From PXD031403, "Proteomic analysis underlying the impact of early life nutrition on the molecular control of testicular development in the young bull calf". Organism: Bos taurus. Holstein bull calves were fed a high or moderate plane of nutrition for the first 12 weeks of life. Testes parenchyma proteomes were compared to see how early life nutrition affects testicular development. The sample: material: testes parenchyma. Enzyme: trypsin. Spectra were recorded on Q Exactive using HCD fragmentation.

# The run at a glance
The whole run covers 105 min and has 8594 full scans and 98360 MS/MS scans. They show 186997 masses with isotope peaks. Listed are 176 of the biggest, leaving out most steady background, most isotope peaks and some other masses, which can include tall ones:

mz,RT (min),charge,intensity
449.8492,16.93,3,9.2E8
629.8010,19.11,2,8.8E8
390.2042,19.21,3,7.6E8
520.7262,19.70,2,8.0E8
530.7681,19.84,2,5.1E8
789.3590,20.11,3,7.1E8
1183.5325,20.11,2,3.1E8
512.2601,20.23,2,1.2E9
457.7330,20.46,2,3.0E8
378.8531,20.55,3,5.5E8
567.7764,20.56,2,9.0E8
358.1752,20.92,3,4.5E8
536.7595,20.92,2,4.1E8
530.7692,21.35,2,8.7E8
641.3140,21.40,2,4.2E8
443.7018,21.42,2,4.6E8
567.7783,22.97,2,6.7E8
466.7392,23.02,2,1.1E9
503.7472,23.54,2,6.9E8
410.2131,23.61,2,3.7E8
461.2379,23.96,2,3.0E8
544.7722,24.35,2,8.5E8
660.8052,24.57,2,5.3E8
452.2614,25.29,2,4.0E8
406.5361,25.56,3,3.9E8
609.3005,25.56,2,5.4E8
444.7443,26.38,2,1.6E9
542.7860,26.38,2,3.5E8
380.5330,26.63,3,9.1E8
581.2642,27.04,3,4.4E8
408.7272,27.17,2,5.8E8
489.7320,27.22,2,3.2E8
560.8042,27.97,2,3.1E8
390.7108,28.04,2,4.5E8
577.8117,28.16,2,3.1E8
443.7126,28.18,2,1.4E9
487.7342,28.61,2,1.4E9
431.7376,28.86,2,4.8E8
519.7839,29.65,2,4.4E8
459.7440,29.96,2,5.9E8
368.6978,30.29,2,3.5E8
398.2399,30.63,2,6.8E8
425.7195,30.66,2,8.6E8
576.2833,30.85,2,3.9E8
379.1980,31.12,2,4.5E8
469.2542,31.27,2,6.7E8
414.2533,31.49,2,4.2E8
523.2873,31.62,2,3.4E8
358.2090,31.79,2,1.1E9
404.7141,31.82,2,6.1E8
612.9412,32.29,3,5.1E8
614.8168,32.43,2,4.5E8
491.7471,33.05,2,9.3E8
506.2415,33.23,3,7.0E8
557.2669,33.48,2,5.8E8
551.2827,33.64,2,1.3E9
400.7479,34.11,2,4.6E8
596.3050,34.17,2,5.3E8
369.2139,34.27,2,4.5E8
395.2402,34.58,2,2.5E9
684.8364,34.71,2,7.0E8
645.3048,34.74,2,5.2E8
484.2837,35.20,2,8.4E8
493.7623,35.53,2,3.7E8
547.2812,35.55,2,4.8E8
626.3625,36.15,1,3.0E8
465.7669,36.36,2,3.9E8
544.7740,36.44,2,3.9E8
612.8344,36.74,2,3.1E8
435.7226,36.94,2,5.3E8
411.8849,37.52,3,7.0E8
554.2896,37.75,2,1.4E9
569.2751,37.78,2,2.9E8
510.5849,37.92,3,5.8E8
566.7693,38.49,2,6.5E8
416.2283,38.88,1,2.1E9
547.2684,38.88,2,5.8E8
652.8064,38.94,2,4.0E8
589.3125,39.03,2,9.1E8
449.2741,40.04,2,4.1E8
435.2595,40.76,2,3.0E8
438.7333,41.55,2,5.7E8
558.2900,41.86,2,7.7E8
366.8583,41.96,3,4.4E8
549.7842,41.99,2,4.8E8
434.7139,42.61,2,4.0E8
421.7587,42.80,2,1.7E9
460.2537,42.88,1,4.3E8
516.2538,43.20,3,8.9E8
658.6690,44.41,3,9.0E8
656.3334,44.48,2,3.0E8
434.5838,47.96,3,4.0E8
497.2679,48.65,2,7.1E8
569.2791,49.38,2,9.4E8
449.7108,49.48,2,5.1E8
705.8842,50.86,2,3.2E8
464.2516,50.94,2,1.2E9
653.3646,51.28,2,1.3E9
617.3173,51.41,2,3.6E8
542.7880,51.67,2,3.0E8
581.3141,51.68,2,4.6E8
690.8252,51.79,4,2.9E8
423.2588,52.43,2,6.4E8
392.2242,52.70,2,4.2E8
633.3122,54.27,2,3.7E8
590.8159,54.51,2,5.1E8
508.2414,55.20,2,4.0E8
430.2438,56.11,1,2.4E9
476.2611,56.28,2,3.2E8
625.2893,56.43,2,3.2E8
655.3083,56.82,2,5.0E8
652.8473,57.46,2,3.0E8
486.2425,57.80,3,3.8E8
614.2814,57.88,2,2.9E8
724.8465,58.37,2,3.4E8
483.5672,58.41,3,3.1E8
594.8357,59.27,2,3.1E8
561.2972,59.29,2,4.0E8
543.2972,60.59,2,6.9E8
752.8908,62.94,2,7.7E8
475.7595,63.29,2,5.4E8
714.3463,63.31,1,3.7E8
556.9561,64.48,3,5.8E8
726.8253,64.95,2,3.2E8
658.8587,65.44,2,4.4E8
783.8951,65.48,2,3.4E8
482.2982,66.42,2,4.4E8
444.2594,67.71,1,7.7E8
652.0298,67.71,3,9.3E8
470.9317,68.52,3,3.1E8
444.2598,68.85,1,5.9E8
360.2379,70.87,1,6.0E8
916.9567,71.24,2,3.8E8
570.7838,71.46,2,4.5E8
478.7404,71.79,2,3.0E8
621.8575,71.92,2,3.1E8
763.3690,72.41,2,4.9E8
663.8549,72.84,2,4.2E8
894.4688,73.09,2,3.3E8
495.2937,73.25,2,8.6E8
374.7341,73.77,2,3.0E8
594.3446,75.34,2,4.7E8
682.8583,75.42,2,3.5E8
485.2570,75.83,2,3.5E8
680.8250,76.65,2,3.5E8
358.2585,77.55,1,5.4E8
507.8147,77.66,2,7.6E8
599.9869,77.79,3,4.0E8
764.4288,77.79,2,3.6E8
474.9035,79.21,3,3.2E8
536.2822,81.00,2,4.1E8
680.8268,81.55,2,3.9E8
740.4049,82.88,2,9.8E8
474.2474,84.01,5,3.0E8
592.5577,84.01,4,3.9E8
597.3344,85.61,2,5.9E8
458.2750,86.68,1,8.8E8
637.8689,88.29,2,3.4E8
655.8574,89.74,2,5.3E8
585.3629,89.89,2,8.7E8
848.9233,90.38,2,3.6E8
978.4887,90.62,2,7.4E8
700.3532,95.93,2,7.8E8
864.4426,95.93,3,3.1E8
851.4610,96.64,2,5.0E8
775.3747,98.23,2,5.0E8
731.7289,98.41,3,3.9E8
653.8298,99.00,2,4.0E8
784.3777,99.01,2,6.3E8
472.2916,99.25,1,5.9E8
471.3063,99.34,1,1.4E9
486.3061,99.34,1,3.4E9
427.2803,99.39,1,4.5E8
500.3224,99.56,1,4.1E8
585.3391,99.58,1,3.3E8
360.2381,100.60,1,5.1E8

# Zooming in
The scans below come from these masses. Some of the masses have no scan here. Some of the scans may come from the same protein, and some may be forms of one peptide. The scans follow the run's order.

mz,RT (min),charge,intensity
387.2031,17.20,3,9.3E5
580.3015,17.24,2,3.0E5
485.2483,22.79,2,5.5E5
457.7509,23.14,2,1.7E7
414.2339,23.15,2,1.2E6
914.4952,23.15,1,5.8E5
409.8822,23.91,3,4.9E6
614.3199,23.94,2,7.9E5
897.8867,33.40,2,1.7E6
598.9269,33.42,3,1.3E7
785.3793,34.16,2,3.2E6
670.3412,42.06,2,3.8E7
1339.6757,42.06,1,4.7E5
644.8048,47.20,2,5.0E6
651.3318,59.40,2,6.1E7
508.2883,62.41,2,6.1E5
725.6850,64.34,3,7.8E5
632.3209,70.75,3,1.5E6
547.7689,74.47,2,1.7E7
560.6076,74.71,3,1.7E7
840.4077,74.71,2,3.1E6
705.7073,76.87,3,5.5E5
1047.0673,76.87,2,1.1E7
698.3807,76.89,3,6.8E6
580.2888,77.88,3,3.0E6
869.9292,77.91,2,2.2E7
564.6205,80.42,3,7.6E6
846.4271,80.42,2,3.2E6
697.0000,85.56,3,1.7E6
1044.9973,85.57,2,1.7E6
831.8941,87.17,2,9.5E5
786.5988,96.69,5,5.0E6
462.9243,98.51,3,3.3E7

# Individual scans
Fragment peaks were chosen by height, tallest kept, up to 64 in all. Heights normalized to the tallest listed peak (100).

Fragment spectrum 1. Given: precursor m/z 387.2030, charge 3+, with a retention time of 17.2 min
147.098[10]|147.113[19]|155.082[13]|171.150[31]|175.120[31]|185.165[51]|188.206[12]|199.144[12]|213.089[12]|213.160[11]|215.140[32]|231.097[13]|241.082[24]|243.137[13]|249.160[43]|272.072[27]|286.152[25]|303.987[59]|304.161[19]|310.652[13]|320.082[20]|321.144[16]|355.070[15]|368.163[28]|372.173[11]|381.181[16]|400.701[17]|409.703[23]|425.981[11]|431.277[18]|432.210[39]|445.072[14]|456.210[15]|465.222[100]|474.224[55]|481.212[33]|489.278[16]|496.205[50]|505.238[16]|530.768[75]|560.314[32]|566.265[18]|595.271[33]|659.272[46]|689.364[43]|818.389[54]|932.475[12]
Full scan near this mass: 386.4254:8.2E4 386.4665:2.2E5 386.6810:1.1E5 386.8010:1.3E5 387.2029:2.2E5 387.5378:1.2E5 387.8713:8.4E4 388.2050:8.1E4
Matches:
1) VLEEEEQRK (prob. 0.99)
From: L-caldesmon (Q8HYY3)
Matched peaks: 147.113 = y1, 185.165 = a2, 213.160 = b2, 400.701 = y6-H2O 2+, 409.703 = y6 2+, 431.277 = y3, 465.222 = y7-H2O 2+, 474.224 = y7 2+, 530.768 = y8 2+, 560.314 = y4, 689.364 = y5, 818.389 = y6

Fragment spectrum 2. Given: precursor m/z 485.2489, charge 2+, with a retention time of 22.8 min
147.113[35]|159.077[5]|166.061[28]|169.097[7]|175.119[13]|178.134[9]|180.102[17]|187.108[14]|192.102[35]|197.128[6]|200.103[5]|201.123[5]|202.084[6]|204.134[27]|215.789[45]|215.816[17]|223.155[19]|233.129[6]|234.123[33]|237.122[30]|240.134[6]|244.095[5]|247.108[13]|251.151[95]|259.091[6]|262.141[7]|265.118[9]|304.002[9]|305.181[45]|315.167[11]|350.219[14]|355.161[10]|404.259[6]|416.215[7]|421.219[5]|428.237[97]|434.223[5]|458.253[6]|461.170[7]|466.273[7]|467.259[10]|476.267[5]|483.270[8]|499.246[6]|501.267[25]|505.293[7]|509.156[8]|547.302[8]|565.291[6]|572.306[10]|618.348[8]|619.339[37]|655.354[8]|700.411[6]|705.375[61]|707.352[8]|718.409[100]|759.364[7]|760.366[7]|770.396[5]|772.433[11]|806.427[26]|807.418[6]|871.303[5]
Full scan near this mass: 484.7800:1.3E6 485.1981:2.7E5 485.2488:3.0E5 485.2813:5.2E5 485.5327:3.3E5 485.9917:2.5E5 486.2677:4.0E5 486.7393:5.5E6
Matches:
1) YTSAIEGTK (prob. 0.99)
From: L-caldesmon (Q8HYY3)
Matched peaks: 147.113 = y1, 237.122 = a2, 247.108 = b2-H2O, 265.118 = b2, 305.181 = y3, 416.215 = y4-H2O, 434.223 = y4, 547.302 = y5, 618.348 = y6, 705.375 = y7, 806.427 = y8

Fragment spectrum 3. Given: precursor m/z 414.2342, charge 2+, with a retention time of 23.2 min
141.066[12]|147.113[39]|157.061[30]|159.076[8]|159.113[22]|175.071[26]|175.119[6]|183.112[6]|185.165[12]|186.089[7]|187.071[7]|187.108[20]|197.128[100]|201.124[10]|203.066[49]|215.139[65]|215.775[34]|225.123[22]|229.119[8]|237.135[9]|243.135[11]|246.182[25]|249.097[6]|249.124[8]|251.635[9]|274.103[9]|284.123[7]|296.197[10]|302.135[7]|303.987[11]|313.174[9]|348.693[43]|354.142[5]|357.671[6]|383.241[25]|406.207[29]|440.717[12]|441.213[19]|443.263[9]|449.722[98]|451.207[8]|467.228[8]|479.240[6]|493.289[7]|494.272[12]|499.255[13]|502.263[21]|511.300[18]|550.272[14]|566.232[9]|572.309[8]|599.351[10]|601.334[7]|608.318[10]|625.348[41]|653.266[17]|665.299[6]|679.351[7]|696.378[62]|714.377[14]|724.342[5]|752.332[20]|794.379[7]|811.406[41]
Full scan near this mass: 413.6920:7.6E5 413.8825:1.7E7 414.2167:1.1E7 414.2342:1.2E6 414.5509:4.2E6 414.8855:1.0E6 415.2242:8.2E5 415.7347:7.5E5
Matches:
1) LDTHITK (prob. 0.45)
From: Tubulin tyrosine ligase like 12 (TTLL12, Q08E58), if the peptide is right
Matched peaks: 147.113 = y1, 201.124 = a2, 229.119 = b2, 467.228 = b4, 599.351 = y5, 714.377 = y6

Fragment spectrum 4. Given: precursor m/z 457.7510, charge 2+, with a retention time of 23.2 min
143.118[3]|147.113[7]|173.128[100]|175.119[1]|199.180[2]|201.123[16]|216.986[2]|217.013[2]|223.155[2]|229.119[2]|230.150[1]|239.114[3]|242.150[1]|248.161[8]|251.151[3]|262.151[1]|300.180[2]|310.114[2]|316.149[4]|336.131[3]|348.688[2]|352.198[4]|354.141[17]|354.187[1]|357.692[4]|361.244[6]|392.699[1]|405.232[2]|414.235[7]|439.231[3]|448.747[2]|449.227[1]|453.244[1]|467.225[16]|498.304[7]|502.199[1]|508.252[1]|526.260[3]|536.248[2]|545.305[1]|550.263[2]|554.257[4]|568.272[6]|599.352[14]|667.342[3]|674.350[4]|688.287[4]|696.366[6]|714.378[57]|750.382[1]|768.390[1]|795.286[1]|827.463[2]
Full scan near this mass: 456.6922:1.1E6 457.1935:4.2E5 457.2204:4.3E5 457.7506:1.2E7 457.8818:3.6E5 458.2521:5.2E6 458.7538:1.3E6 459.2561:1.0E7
Matches:
1) SLDTHITK (prob. 0.99)
From: Tubulin tyrosine ligase like 12 (TTLL12, Q08E58)
Matched peaks: 147.113 = y1, 173.128 = a2, 201.123 = b2, 223.155 = internal HI-CO, 229.119 = internal LD, 230.150 = y2-H2O, 239.114 = internal TH, 248.161 = y2, 251.151 = internal HI, 300.180 = y5 2+, 316.149 = b3, 336.131 = internal DTH-H2O, 348.688 = y6-H2O 2+, 352.198 = internal THI, 354.141 = internal DTH, 357.692 = y6 2+, 361.244 = y3, 405.232 = y7-H2O 2+, 414.235 = y7 2+, 448.747 = prec-H2O 2+, 453.244 = internal THIT, 467.225 = internal LDTH, 498.304 = y4, 526.260 = a5, 536.248 = b5-H2O, 554.257 = b5, 599.352 = y5, 667.342 = b6, 696.366 = y6-H2O, 714.378 = y6, 750.382 = b7-H2O, 768.390 = b7, 827.463 = y7

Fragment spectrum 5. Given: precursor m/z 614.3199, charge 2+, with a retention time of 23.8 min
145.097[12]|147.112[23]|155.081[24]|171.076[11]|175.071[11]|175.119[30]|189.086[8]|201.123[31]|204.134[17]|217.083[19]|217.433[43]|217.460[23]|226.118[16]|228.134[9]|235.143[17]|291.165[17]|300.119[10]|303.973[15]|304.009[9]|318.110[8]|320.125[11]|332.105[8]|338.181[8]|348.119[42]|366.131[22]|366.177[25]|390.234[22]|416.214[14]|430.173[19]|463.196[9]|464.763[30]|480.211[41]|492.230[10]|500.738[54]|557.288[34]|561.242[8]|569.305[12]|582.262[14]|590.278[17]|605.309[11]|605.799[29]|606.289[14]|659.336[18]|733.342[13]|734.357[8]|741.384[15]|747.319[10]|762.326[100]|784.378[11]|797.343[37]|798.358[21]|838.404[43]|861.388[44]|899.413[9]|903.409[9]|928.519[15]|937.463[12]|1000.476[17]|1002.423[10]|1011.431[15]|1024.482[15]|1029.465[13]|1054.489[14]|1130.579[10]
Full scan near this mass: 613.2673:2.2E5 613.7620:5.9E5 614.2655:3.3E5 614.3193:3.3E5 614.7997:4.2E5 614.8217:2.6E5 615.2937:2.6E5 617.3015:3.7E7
Matches:
1) PSDLRPGDVSGK (prob. 0.99)
From: L-caldesmon (Q8HYY3)
Matched peaks: 147.112 = y1, 204.134 = y2, 291.165 = y3, 300.119 = b3, 390.234 = y4, 464.763 = y9 2+, 569.305 = b5, 605.309 = prec-H2O 2+, 659.336 = y7, 838.404 = b8, 928.519 = y9, 1130.579 = y11

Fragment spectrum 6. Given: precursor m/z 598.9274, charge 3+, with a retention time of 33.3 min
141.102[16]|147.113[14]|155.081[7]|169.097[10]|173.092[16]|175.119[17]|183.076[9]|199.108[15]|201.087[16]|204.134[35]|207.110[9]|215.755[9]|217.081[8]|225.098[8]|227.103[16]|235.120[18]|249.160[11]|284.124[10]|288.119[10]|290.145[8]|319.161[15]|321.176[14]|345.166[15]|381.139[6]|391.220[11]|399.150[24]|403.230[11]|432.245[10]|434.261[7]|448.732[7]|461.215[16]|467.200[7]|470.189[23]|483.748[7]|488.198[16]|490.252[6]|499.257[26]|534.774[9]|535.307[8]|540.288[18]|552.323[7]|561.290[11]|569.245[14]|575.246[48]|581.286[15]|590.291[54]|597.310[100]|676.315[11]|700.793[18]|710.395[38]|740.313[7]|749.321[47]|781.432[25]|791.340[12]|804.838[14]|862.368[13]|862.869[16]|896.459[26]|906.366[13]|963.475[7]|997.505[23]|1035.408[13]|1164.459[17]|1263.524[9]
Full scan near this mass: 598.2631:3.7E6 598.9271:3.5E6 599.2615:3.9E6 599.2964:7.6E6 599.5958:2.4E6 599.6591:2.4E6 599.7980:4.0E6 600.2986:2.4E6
Matches:
1) APEPHVEEDDDELDGK (prob. 0.99)
From: Rho GDP-dissociation inhibitor 2 (ARHGDIB, Q9TU03)
Matched peaks: 141.102 = a2, 147.113 = y1, 169.097 = b2, 204.134 = y2, 319.161 = y3, 432.245 = y4, 461.215 = internal PEPH, 561.290 = y5, 575.246 = y15 3+, 676.315 = y6, 700.793 = y12 2+, 740.313 = y13-H2O 2+, 749.321 = y13 2+, 791.340 = y7, 804.838 = y14-H2O 2+, 862.368 = y15 2+, 862.869 = y15 2+ M+1, 906.366 = y8, 1035.408 = y9, 1164.459 = y10, 1263.524 = y11

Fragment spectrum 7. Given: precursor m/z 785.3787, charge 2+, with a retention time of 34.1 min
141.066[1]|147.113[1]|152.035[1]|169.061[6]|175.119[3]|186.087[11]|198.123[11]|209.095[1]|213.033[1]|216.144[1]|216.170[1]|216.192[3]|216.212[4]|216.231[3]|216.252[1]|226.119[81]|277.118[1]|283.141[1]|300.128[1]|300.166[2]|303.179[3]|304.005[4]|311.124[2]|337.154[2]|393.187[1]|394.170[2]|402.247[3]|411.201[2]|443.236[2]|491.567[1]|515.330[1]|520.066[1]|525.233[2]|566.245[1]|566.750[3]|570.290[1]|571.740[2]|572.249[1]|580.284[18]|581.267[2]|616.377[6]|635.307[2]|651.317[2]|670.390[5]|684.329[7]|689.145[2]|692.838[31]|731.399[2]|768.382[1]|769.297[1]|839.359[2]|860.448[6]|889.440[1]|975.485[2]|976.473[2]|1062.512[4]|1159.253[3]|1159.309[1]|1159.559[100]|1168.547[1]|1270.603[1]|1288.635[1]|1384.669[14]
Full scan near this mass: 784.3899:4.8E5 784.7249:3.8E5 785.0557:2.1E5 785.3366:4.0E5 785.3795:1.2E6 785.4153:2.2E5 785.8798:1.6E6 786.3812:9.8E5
Matches:
1) GQPQPSDEDTLVQR (prob. 0.99)
From: PDZ and LIM domain 5 (PDLIM5, A0A3Q1N6S6)
Matched peaks: 169.061 = b2-NH3, 175.119 = y1, 186.087 = b2, 198.123 = internal QP-CO, 226.119 = internal QP, 283.141 = b3, 303.179 = y2, 393.187 = b4-H2O, 394.170 = b4-NH3, 402.247 = y3, 411.201 = b4, 515.330 = y4, 525.233 = internal PQPSD, 580.284 = y10 2+, 616.377 = y5, 635.307 = y11-H2O 2+, 684.329 = y12-NH3 2+, 692.838 = y12 2+, 731.399 = y6, 839.359 = b8, 860.448 = y7, 975.485 = y8, 1062.512 = y9, 1159.559 = y10, 1270.603 = y11-NH3, 1384.669 = y12

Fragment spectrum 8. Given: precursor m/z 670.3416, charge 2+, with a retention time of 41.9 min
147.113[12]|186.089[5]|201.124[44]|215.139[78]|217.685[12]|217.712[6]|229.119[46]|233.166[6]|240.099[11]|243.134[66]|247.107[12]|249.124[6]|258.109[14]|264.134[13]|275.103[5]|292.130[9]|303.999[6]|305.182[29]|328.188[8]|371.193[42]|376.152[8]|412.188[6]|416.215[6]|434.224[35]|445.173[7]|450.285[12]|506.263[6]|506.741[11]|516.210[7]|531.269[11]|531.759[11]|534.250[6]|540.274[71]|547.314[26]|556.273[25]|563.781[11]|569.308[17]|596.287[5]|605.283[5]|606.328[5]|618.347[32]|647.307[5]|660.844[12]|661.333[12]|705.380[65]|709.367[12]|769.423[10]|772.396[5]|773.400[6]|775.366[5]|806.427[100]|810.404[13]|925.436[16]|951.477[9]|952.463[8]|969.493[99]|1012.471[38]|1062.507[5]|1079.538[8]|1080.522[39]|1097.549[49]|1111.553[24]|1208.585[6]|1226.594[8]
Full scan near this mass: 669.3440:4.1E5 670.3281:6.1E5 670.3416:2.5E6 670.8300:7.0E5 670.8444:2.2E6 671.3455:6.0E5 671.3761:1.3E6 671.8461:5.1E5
Against scan 2, this peptide measures about 370.19 Da heavier. Shared peaks include scan 2's y1, y3, y4, y5, y6, y7 and y8.
Matches:
1) LEQYTSAIEGTK (prob. 0.99)
From: L-caldesmon (Q8HYY3)
Matched peaks: 147.113 = y1, 215.139 = a2, 240.099 = internal EQ-H2O, 243.134 = b2, 258.109 = internal EQ, 264.134 = internal QY-CO, 292.130 = internal QY, 305.182 = y3, 371.193 = b3, 416.215 = y4-H2O, 434.224 = y4, 540.274 = y10-H2O 2+, 547.314 = y5, 605.283 = y11-NH3 2+, 618.347 = y6, 661.333 = prec-H2O 2+, 705.380 = y7, 775.366 = b7-H2O, 806.427 = y8, 951.477 = y9-H2O, 952.463 = y9-NH3, 969.493 = y9, 1079.538 = y10-H2O, 1080.522 = y10-NH3, 1097.549 = y10, 1208.585 = y11-H2O, 1226.594 = y11

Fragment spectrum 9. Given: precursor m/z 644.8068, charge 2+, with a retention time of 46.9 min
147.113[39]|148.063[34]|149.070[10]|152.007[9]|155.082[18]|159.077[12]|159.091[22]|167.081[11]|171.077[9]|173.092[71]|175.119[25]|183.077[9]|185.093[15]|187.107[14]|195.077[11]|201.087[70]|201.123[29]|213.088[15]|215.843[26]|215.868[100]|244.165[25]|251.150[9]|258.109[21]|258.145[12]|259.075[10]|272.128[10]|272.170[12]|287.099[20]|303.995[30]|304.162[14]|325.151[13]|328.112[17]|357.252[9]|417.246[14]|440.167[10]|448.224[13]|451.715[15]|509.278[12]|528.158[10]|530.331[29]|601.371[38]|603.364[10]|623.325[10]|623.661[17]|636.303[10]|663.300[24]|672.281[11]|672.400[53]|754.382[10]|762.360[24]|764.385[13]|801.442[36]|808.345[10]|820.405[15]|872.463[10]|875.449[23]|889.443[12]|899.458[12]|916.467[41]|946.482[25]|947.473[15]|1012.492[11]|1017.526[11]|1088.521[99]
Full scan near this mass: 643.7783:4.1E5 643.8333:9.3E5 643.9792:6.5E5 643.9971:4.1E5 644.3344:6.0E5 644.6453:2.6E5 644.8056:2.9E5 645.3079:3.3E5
Matches:
1) AEGDDEAALLER (prob. 0.99)
From: L-caldesmon (Q8HYY3)
Matched peaks: 173.092 = a2, 175.119 = y1, 183.077 = b2-H2O, 201.087 = b2, 258.109 = b3, 304.162 = y2, 417.246 = y3, 530.331 = y4, 601.371 = y5, 672.400 = y6, 801.442 = y7, 916.467 = y8, 1088.521 = y10

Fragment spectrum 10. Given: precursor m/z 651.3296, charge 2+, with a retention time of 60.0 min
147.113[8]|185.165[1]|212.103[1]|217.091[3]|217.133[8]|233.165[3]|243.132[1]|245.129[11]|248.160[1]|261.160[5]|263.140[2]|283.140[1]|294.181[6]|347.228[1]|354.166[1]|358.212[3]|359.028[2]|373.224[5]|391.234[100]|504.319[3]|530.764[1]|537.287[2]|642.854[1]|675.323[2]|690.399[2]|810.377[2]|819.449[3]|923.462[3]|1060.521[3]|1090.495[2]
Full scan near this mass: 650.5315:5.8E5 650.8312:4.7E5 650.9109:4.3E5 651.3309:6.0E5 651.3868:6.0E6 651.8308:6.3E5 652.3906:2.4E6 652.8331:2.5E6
Matches:
1) [Gln->pyro-Glu]-QELEETEIVTK (prob. 0.90)
From: L-caldesmon (Q8HYY3)
Matched peaks: 147.113 = y1, 248.160 = y2, 347.228 = y3, 354.166 = b3, 690.399 = y6, 819.449 = y7

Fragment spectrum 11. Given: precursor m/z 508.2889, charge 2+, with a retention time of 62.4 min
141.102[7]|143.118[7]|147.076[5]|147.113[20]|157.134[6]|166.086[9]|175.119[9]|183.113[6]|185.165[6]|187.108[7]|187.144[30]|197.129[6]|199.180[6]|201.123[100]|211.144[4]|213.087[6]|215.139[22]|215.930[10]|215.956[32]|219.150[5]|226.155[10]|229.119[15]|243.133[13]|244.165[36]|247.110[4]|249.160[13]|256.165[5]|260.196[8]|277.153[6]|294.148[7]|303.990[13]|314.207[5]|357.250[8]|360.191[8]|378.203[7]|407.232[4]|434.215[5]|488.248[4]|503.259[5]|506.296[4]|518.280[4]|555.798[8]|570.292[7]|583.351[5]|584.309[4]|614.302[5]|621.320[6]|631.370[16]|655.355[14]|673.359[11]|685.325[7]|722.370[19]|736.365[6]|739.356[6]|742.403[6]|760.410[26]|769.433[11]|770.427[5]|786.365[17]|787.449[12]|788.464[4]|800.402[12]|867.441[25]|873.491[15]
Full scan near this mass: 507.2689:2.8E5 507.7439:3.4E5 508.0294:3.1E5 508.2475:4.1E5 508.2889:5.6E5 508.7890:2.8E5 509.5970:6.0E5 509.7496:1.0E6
Matches:
1) AALELEELK (prob. 0.90)
From: L-caldesmon (Q8HYY3)
Matched peaks: 147.113 = y1, 256.165 = b3, 260.196 = y2, 518.280 = y4, 631.370 = y5, 742.403 = y6-H2O, 760.410 = y6, 873.491 = y7

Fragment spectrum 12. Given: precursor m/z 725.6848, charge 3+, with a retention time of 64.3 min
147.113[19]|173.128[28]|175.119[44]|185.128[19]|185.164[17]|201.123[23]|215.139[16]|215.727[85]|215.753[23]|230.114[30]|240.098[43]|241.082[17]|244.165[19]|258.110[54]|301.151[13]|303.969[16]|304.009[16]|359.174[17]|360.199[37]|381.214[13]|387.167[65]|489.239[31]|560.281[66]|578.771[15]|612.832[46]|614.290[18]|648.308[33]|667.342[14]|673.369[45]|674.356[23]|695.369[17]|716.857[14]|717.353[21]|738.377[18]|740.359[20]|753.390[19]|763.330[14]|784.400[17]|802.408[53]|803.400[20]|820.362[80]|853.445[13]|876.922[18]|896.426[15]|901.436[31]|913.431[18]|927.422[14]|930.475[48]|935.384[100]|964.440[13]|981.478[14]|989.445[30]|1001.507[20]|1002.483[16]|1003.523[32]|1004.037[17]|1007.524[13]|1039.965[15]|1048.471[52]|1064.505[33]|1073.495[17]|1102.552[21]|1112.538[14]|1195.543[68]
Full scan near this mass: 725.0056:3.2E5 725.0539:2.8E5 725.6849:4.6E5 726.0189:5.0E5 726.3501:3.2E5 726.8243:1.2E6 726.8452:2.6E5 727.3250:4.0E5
Matches:
1) QPTVTSVC[Carbamidomethyl]AETAQELAEGQR (prob. 0.90)
From: PDZ and LIM domain 5 (PDLIM5, A0A3Q1N6S6)
Matched peaks: 175.119 = y1, 240.098 = internal AEG-H2O, 258.110 = internal AEG, 301.151 = internal TAQ, 360.199 = y3, 489.239 = y4, 560.281 = y5, 673.369 = y6, 695.369 = b7-H2O, 784.400 = y7-H2O, 802.408 = y7, 913.431 = y8-NH3, 927.422 = b9-NH3, 930.475 = y8, 1001.507 = y9, 1073.495 = b10, 1102.552 = y10

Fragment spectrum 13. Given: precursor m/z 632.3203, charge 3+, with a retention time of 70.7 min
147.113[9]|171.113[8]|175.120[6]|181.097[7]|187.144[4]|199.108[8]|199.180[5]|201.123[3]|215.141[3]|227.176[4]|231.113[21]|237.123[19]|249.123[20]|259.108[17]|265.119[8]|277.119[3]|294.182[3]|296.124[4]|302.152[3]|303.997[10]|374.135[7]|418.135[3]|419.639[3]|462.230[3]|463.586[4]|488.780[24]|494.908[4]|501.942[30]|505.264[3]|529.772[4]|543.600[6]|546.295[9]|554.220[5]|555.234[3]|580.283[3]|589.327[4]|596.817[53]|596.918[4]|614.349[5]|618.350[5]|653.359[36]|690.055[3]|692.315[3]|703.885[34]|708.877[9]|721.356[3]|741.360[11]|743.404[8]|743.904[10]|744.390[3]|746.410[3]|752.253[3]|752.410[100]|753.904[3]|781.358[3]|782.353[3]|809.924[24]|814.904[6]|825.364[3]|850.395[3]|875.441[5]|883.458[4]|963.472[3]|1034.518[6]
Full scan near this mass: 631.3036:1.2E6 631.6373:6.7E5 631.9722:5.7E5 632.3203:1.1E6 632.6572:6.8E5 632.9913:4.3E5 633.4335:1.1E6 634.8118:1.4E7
Matches:
1) EFDPTITDASLSLSSRR (prob. 0.99)
From: L-caldesmon (Q8HYY3)
Matched peaks: 171.113 = internal PT-CO, 175.120 = y1, 181.097 = internal PT-H2O, 187.144 = internal TI-CO, 199.108 = internal PT, 201.123 = internal SL, 215.141 = internal TI, 249.123 = a2, 259.108 = b2-H2O, 277.119 = b2, 374.135 = b3-H2O, 488.780 = y9 2+, 501.942 = y14 3+, 546.295 = y10 2+, 596.817 = y11 2+, 653.359 = y12 2+, 703.885 = y13 2+, 743.404 = y14-H2O 2+, 743.904 = y14-NH3 2+, 752.410 = y14 2+, 809.924 = y15 2+, 883.458 = y16 2+

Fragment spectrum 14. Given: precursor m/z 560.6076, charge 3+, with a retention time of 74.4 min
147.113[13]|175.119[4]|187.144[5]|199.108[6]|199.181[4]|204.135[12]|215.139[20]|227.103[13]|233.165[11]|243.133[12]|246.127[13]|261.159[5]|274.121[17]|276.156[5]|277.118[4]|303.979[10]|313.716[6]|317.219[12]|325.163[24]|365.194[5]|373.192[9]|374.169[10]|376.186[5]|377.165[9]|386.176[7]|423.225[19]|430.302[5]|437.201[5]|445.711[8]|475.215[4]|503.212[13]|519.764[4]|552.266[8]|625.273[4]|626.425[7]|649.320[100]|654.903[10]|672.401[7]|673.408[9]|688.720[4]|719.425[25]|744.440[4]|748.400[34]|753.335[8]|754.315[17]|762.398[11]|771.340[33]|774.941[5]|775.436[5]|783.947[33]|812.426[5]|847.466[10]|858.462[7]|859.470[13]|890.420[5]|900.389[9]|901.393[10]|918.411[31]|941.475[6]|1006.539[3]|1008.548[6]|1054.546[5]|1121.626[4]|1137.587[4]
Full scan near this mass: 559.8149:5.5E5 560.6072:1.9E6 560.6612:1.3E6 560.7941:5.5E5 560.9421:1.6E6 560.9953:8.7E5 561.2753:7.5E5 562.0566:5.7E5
Matches:
1) QVHYNEFIPEFEK (prob. 0.99)
From: Tubulin tyrosine ligase like 12 (TTLL12, Q08E58)
Matched peaks: 147.113 = y1, 199.108 = internal PE-CO, 227.103 = internal PE, 233.165 = internal FI-CO, 261.159 = internal FI, 276.156 = y2, 277.118 = internal EF, 325.163 = y5 2+, 365.194 = b3, 373.192 = y6-NH3 2+, 374.169 = internal PEF, 377.165 = b6-H2O 2+, 386.176 = b6 2+, 423.225 = y3, 503.212 = internal PEFE, 519.764 = y8 2+, 552.266 = y4, 625.273 = b5-NH3, 649.320 = y5, 753.335 = b6-H2O, 754.315 = b6-NH3, 762.398 = y6, 771.340 = b6, 890.420 = a7, 900.389 = b7-H2O, 901.393 = b7-NH3, 918.411 = b7
Likely co-fragmented peptide: IEEIRLEGNPVILGK, 3+, precursor 560.66. Ions: 204.135 = y2, 243.133 = b2, 317.219 = y3, 430.302 = y4, 626.425 = y6, 1054.546 = b9

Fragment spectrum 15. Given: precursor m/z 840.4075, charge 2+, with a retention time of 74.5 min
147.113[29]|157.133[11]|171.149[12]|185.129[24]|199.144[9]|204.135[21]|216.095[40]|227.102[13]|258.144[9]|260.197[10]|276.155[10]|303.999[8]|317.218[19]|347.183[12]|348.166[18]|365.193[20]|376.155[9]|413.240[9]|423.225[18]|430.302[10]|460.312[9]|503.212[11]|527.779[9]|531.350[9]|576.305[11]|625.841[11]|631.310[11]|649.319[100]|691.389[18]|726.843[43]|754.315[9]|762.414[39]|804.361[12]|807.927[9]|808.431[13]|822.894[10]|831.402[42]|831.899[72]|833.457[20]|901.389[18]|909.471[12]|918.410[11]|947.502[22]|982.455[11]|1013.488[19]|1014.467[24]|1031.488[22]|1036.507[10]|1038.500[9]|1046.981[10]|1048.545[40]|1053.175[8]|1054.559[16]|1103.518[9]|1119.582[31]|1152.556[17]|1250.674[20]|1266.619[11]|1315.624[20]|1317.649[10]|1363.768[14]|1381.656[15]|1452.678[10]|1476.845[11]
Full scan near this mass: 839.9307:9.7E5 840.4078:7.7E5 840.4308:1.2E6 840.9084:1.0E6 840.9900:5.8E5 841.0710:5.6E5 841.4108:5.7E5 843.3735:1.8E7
Same neutral mass as scan 14, in a different charge state and at about the same time. Recurring here: that scan's b3, b7, y1, y2, y3 and y5.
Matches:
1) QVHYNEFIPEFEK (prob. 0.99)
From: Tubulin tyrosine ligase like 12 (TTLL12, Q08E58)
Matched peaks: 147.113 = y1, 227.102 = internal PE, 258.144 = y2-H2O, 276.155 = y2, 347.183 = b3-H2O, 348.166 = b3-NH3, 365.193 = b3, 423.225 = y3, 503.212 = internal PEFE, 631.310 = y5-H2O, 649.319 = y5, 726.843 = y11 2+, 754.315 = b6-NH3, 831.402 = prec-H2O 2+, 831.899 = prec-NH3 2+, 901.389 = b7-NH3, 909.471 = y7, 918.410 = b7, 1013.488 = b8-H2O, 1014.467 = b8-NH3, 1031.488 = b8, 1152.556 = y9, 1315.624 = y10, 1452.678 = y11
Likely co-fragmented peptide: LALDM[Oxidation]ATNAAC[Carbamidomethyl]ASLLK, 2+, precursor 839.93. Ions: 185.129 = b2, 260.197 = y2, 413.240 = b4, 460.312 = y4, 531.350 = y5, 762.414 = y7, 833.457 = y8, 947.502 = y9, 1048.545 = y10, 1119.582 = y11, 1266.619 = y12

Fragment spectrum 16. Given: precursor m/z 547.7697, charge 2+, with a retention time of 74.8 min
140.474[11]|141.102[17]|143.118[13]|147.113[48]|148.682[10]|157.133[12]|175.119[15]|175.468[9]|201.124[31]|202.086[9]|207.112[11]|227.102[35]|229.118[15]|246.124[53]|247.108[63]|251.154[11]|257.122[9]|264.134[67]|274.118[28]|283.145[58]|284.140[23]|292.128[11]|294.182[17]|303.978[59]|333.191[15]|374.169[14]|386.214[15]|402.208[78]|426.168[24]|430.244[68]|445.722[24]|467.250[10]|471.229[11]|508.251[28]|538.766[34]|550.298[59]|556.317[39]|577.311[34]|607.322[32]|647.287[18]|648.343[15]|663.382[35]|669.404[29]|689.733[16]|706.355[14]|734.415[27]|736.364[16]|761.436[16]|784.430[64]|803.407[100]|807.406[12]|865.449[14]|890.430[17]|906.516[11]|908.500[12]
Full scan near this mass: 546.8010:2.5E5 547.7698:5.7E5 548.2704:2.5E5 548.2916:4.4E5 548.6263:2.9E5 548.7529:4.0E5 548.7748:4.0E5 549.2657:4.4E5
Matches:
1) QYPEFPWK (prob. 0.99)
From: Tubulin tyrosine ligase like 12 (TTLL12, Q08E58)
Matched peaks: 147.113 = y1, 264.134 = a2, 274.118 = b2-H2O, 292.128 = b2, 333.191 = y2, 374.169 = internal PEF, 402.208 = y6 2+, 430.244 = y3, 538.766 = prec-H2O 2+, 577.311 = y4, 647.287 = b5-H2O, 706.355 = y5, 803.407 = y6

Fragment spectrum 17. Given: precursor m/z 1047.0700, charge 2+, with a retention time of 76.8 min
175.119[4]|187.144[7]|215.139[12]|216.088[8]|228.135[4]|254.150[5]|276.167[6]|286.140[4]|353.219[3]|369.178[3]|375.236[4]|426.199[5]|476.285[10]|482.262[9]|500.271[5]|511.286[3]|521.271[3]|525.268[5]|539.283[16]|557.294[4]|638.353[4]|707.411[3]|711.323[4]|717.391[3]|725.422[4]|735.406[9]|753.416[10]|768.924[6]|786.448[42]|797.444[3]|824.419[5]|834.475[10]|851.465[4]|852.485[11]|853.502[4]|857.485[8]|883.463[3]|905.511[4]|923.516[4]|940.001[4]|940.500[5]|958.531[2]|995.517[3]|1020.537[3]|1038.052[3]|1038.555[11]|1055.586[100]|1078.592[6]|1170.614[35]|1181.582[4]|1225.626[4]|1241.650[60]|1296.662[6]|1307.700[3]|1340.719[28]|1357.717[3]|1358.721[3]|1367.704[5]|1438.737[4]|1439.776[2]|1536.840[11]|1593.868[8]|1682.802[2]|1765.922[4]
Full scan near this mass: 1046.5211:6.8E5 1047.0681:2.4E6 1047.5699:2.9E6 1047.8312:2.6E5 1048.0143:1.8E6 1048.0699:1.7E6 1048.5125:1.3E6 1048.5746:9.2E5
Matches:
1) TLLGDGPVVADPTAPNVTVTR (prob. 0.99)
From: Rho GDP-dissociation inhibitor 2 (ARHGDIB, Q9TU03)
Matched peaks: 175.119 = y1, 187.144 = a2, 215.139 = b2, 254.150 = internal GPV, 276.167 = y2, 286.140 = internal LGD, 353.219 = internal GPVV, 369.178 = internal DGPV, 375.236 = y3, 476.285 = y4, 482.262 = b5-H2O, 500.271 = b5, 511.286 = internal PNVTV, 539.283 = b6-H2O, 557.294 = b6, 725.422 = a8, 735.406 = b8-H2O, 753.416 = b8, 768.924 = y15 2+, 786.448 = y7, 834.475 = b9-H2O, 852.485 = b9, 857.485 = y8, 883.463 = y18 2+, 905.511 = b10-H2O, 923.516 = b10, 940.001 = y19 2+, 940.500 = y19 2+ M+1, 958.531 = y9, 1020.537 = b11-H2O, 1038.052 = prec-H2O 2+, 1038.555 = b11, 1055.586 = y10, 1170.614 = y11, 1241.650 = y12, 1340.719 = y13, 1439.776 = y14, 1536.840 = y15, 1593.868 = y16, 1765.922 = y18
Likely co-fragmented peptide: NINADEAAAM[Oxidation]GAVYQAAALSK, 2+, precursor 1048.01. Ions: 228.135 = b2, 851.465 = y8, 1078.592 = y11, 1225.626 = y12, 1296.662 = y13, 1367.704 = y14, 1438.737 = y15, 1682.802 = y17

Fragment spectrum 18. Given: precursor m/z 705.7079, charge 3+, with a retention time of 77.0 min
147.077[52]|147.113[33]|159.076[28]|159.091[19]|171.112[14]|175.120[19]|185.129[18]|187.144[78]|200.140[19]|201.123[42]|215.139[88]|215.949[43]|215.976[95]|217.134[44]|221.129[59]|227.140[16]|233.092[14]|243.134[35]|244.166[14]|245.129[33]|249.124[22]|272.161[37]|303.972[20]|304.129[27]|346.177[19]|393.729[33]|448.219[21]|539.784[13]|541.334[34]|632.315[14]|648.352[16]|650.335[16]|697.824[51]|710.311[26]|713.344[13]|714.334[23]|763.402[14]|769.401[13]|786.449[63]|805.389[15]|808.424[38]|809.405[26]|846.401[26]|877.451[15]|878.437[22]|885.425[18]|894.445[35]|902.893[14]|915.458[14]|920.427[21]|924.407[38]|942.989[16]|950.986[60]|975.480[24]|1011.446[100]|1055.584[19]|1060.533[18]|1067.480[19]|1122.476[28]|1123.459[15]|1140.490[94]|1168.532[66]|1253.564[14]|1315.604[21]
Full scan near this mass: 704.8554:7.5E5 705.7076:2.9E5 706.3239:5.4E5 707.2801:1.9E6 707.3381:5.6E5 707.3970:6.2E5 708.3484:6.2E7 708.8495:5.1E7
Matches:
1) TLLGDGPVVADPTAPNVTVTR with a sodium ion in place of a proton (+21.982 Da) (unlocalised) (prob. 0.40)
From: Rho GDP-dissociation inhibitor 2 (ARHGDIB, Q9TU03), if the peptide is right
Matched peaks: 175.120 = y1, 187.144 = a2, 215.139 = b2, 393.729 = y7 2+, 632.315 = y12 2+, 786.449 = y7, 808.424 = y16 2+, 894.445 = y18 2+, 950.986 = y19 2+, 1055.584 = y10, 1060.533 = b11

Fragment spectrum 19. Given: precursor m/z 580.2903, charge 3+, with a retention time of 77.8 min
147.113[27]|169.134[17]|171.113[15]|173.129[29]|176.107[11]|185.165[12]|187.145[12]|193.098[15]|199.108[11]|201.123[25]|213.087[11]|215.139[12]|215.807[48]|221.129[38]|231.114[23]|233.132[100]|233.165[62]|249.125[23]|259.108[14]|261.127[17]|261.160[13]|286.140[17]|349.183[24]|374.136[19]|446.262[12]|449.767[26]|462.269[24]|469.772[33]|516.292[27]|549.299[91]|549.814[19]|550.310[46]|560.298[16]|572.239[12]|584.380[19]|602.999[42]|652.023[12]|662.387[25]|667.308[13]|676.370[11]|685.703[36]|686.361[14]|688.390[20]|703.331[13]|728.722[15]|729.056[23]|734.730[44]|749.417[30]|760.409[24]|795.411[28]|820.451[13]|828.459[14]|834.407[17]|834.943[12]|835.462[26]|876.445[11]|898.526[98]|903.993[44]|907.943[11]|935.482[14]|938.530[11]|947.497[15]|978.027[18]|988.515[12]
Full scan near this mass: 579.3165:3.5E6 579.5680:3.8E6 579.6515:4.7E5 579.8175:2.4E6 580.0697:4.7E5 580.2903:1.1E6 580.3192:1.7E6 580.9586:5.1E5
Matches:
1) EFDPTITDASLSLSSR (prob. 0.99)
From: L-caldesmon (Q8HYY3)
Matched peaks: 249.125 = a2, 259.108 = b2-H2O, 349.183 = y3, 374.136 = b3-H2O, 462.269 = y4, 549.299 = y5, 572.239 = b5-H2O, 662.387 = y6, 703.331 = b6, 749.417 = y7, 820.451 = y8, 935.482 = y9

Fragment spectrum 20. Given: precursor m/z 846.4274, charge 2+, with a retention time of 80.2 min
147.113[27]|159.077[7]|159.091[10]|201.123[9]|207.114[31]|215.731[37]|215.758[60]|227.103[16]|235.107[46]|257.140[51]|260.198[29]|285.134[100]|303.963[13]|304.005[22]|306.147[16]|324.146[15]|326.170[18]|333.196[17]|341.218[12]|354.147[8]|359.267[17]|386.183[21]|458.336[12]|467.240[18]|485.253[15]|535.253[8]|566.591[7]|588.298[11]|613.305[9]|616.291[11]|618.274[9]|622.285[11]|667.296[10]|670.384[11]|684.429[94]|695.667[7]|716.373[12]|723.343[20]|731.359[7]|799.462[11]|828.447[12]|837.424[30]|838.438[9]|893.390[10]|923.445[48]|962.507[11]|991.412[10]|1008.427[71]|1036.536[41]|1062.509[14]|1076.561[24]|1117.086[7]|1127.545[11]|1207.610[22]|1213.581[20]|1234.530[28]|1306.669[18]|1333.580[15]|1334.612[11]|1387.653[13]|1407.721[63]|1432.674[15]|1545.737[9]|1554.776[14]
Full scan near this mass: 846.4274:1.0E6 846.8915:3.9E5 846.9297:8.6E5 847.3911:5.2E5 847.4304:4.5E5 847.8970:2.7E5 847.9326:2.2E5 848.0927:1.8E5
Matches:
1) HFTVMNYDPEVVLK (prob. 0.99)
From: Tubulin tyrosine ligase like 12 (TTLL12, Q08E58)
Matched peaks: 147.113 = y1, 201.123 = internal TV, 227.103 = internal PE, 257.140 = a2, 260.198 = y2, 285.134 = b2, 326.170 = internal PEV, 359.267 = y3, 386.183 = b3, 458.336 = y4, 467.240 = b4-H2O, 485.253 = b4, 588.298 = a5, 616.291 = b5, 667.296 = b11 2+, 684.429 = y6, 799.462 = y7, 837.424 = prec-H2O 2+, 893.390 = b7, 962.507 = y8, 991.412 = b8-NH3, 1008.427 = b8, 1076.561 = y9, 1207.610 = y10, 1234.530 = b10, 1306.669 = y11, 1333.580 = b11, 1407.721 = y12, 1432.674 = b12, 1545.737 = b13, 1554.776 = y13

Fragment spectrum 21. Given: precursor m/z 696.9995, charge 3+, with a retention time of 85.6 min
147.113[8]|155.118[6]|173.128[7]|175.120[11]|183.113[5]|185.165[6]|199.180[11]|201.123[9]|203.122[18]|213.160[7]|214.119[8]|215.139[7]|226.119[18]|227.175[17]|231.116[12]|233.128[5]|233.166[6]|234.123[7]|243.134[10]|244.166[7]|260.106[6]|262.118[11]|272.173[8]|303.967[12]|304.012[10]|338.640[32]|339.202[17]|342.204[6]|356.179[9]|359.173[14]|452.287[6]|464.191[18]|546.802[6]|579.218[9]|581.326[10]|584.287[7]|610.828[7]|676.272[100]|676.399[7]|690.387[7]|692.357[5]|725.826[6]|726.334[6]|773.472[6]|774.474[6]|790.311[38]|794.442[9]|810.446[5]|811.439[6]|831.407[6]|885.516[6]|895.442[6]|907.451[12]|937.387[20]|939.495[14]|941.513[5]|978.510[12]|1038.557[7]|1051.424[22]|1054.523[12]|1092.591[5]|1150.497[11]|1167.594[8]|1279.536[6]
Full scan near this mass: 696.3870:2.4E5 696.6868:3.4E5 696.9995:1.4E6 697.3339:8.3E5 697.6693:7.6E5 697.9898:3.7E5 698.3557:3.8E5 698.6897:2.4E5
Matches:
1) VMQPQILEVNFNPDC[Carbamidomethyl]ER (prob. 0.99)
From: Tubulin tyrosine ligase like 12 (TTLL12, Q08E58)
Matched peaks: 175.120 = y1, 199.180 = internal IL-CO, 203.122 = a2, 214.119 = internal VN, 215.139 = internal LE-CO, 226.119 = internal QP, 227.175 = internal IL, 231.116 = b2, 234.123 = internal NF-CO, 243.134 = internal LE, 260.106 = internal MQ, 262.118 = internal NF, 338.640 = y5 2+, 339.202 = internal PQI, 342.204 = internal LEV, 359.173 = b3, 452.287 = internal PQIL, 464.191 = y3, 579.218 = y4, 581.326 = internal PQILE, 584.287 = b5, 676.272 = y5, 790.311 = y6, 810.446 = b7, 937.387 = y7, 939.495 = b8, 1038.557 = b9, 1051.424 = y8, 1150.497 = y9, 1279.536 = y10

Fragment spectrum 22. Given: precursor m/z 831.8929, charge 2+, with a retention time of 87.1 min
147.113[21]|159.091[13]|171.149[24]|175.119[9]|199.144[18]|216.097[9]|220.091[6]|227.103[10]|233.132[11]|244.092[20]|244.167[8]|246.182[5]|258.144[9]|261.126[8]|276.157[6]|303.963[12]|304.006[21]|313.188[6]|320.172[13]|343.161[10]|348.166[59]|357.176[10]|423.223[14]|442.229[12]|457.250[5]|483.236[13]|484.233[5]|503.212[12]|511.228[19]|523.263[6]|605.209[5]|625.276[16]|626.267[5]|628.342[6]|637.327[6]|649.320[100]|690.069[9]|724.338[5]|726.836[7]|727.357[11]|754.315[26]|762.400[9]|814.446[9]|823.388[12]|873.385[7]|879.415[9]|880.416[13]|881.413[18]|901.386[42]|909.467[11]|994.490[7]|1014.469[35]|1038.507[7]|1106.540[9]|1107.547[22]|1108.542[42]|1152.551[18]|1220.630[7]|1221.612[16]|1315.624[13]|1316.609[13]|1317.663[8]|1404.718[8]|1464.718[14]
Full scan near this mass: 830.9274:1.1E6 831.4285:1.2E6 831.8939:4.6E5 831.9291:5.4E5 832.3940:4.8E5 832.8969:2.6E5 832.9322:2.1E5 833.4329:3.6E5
Relative to scan 15, the neutral mass is about 17.03 Da lighter. Shared peaks include scan 15's y1, y2, y3, y5, y7, y9, y10 and y11 2+. Moved by the same mass: that scan's b3 to 348.166, b7 to 901.386, b8 to 1014.469.
Matches:
1) [Gln->pyro-Glu]-QVHYNEFIPEFEK (prob. 0.99)
From: Tubulin tyrosine ligase like 12 (TTLL12, Q08E58)
Matched peaks: 147.113 = y1, 216.097 = internal NE-CO, 227.103 = internal PE, 244.092 = internal NE, 258.144 = y2-H2O, 276.157 = y2, 320.172 = a3, 348.166 = b3, 423.223 = y3, 483.236 = a4, 503.212 = internal PEFE, 511.228 = b4, 625.276 = b5, 649.320 = y5, 726.836 = y11 2+, 754.315 = b6, 762.400 = y6, 823.388 = prec-NH3 2+, 873.385 = a7, 901.386 = b7, 909.467 = y7, 1014.469 = b8, 1038.507 = y8, 1152.551 = y9, 1315.624 = y10

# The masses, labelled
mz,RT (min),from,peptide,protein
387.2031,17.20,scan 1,VLEEEEQRK,L-caldesmon (Q8HYY3)
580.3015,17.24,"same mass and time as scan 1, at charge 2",VLEEEEQRK,L-caldesmon (Q8HYY3)
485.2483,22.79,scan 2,YTSAIEGTK,L-caldesmon (Q8HYY3)
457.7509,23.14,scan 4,SLDTHITK,TTLL12
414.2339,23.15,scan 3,LDTHITK (only a guess),"TTLL12, if the peptide is right"
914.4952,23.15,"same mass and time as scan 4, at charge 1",SLDTHITK,TTLL12
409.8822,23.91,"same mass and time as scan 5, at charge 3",PSDLRPGDVSGK,L-caldesmon (Q8HYY3)
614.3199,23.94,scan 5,PSDLRPGDVSGK,L-caldesmon (Q8HYY3)
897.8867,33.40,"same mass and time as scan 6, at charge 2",APEPHVEEDDDELDGK,ARHGDIB
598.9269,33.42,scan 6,APEPHVEEDDDELDGK,ARHGDIB
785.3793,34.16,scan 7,GQPQPSDEDTLVQR,PDLIM5
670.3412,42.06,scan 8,LEQYTSAIEGTK,L-caldesmon (Q8HYY3)
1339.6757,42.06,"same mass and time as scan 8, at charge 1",LEQYTSAIEGTK,L-caldesmon (Q8HYY3)
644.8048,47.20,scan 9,AEGDDEAALLER,L-caldesmon (Q8HYY3)
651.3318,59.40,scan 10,[Gln->pyro-Glu]-QELEETEIVTK,L-caldesmon (Q8HYY3)
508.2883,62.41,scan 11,AALELEELK,L-caldesmon (Q8HYY3)
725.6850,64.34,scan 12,QPTVTSVC[Carbamidomethyl]AETAQELAEGQR,PDLIM5
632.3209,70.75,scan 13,EFDPTITDASLSLSSRR,L-caldesmon (Q8HYY3)
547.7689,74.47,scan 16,QYPEFPWK,TTLL12
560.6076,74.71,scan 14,QVHYNEFIPEFEK,TTLL12
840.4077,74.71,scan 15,QVHYNEFIPEFEK,TTLL12
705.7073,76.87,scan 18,TLLGDGPVVADPTAPNVTVTR with a sodium ion in place of a proton (+21.982 Da); the site is not settled (only a guess),"ARHGDIB, if the peptide is right"
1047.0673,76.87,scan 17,TLLGDGPVVADPTAPNVTVTR,ARHGDIB
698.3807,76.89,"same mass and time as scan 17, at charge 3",TLLGDGPVVADPTAPNVTVTR,ARHGDIB
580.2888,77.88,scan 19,EFDPTITDASLSLSSR,L-caldesmon (Q8HYY3)
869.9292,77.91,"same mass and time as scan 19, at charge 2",EFDPTITDASLSLSSR,L-caldesmon (Q8HYY3)
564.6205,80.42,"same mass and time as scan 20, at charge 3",HFTVMNYDPEVVLK,TTLL12
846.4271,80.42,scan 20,HFTVMNYDPEVVLK,TTLL12
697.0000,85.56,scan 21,VMQPQILEVNFNPDC[Carbamidomethyl]ER,TTLL12
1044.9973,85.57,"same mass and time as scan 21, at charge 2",VMQPQILEVNFNPDC[Carbamidomethyl]ER,TTLL12
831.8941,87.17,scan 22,[Gln->pyro-Glu]-QVHYNEFIPEFEK,TTLL12
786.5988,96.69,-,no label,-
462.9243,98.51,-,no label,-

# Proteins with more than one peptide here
- Scans 1, 2, 5, 8, 9, 10, 11, 13 and 19: 9 peptides of L-caldesmon (Q8HYY3). These scans cover residues 88-99, 120-136, 160-170, 304-312, 321-329, 421-432 and 506-517 of its 535 residues.
- Scans 4, 14, 15, 16, 20, 21 and 22: 5 peptides of Tubulin tyrosine ligase like 12 (TTLL12, Q08E58). These scans cover residues 437-444, 522-556 and 609-625 of its 655 residues. Scan 3 may belong here too.
- Scans 6 and 17: 2 peptides of Rho GDP-dissociation inhibitor 2 (ARHGDIB, Q9TU03). These scans cover residues 5-20 and 50-70 of its 200 residues. Scan 18 may belong here too.
- Scans 7 and 12: 2 peptides of PDZ and LIM domain 5 (PDLIM5, A0A3Q1N6S6). These scans cover residues 206-225 and 399-412 of its 601 residues.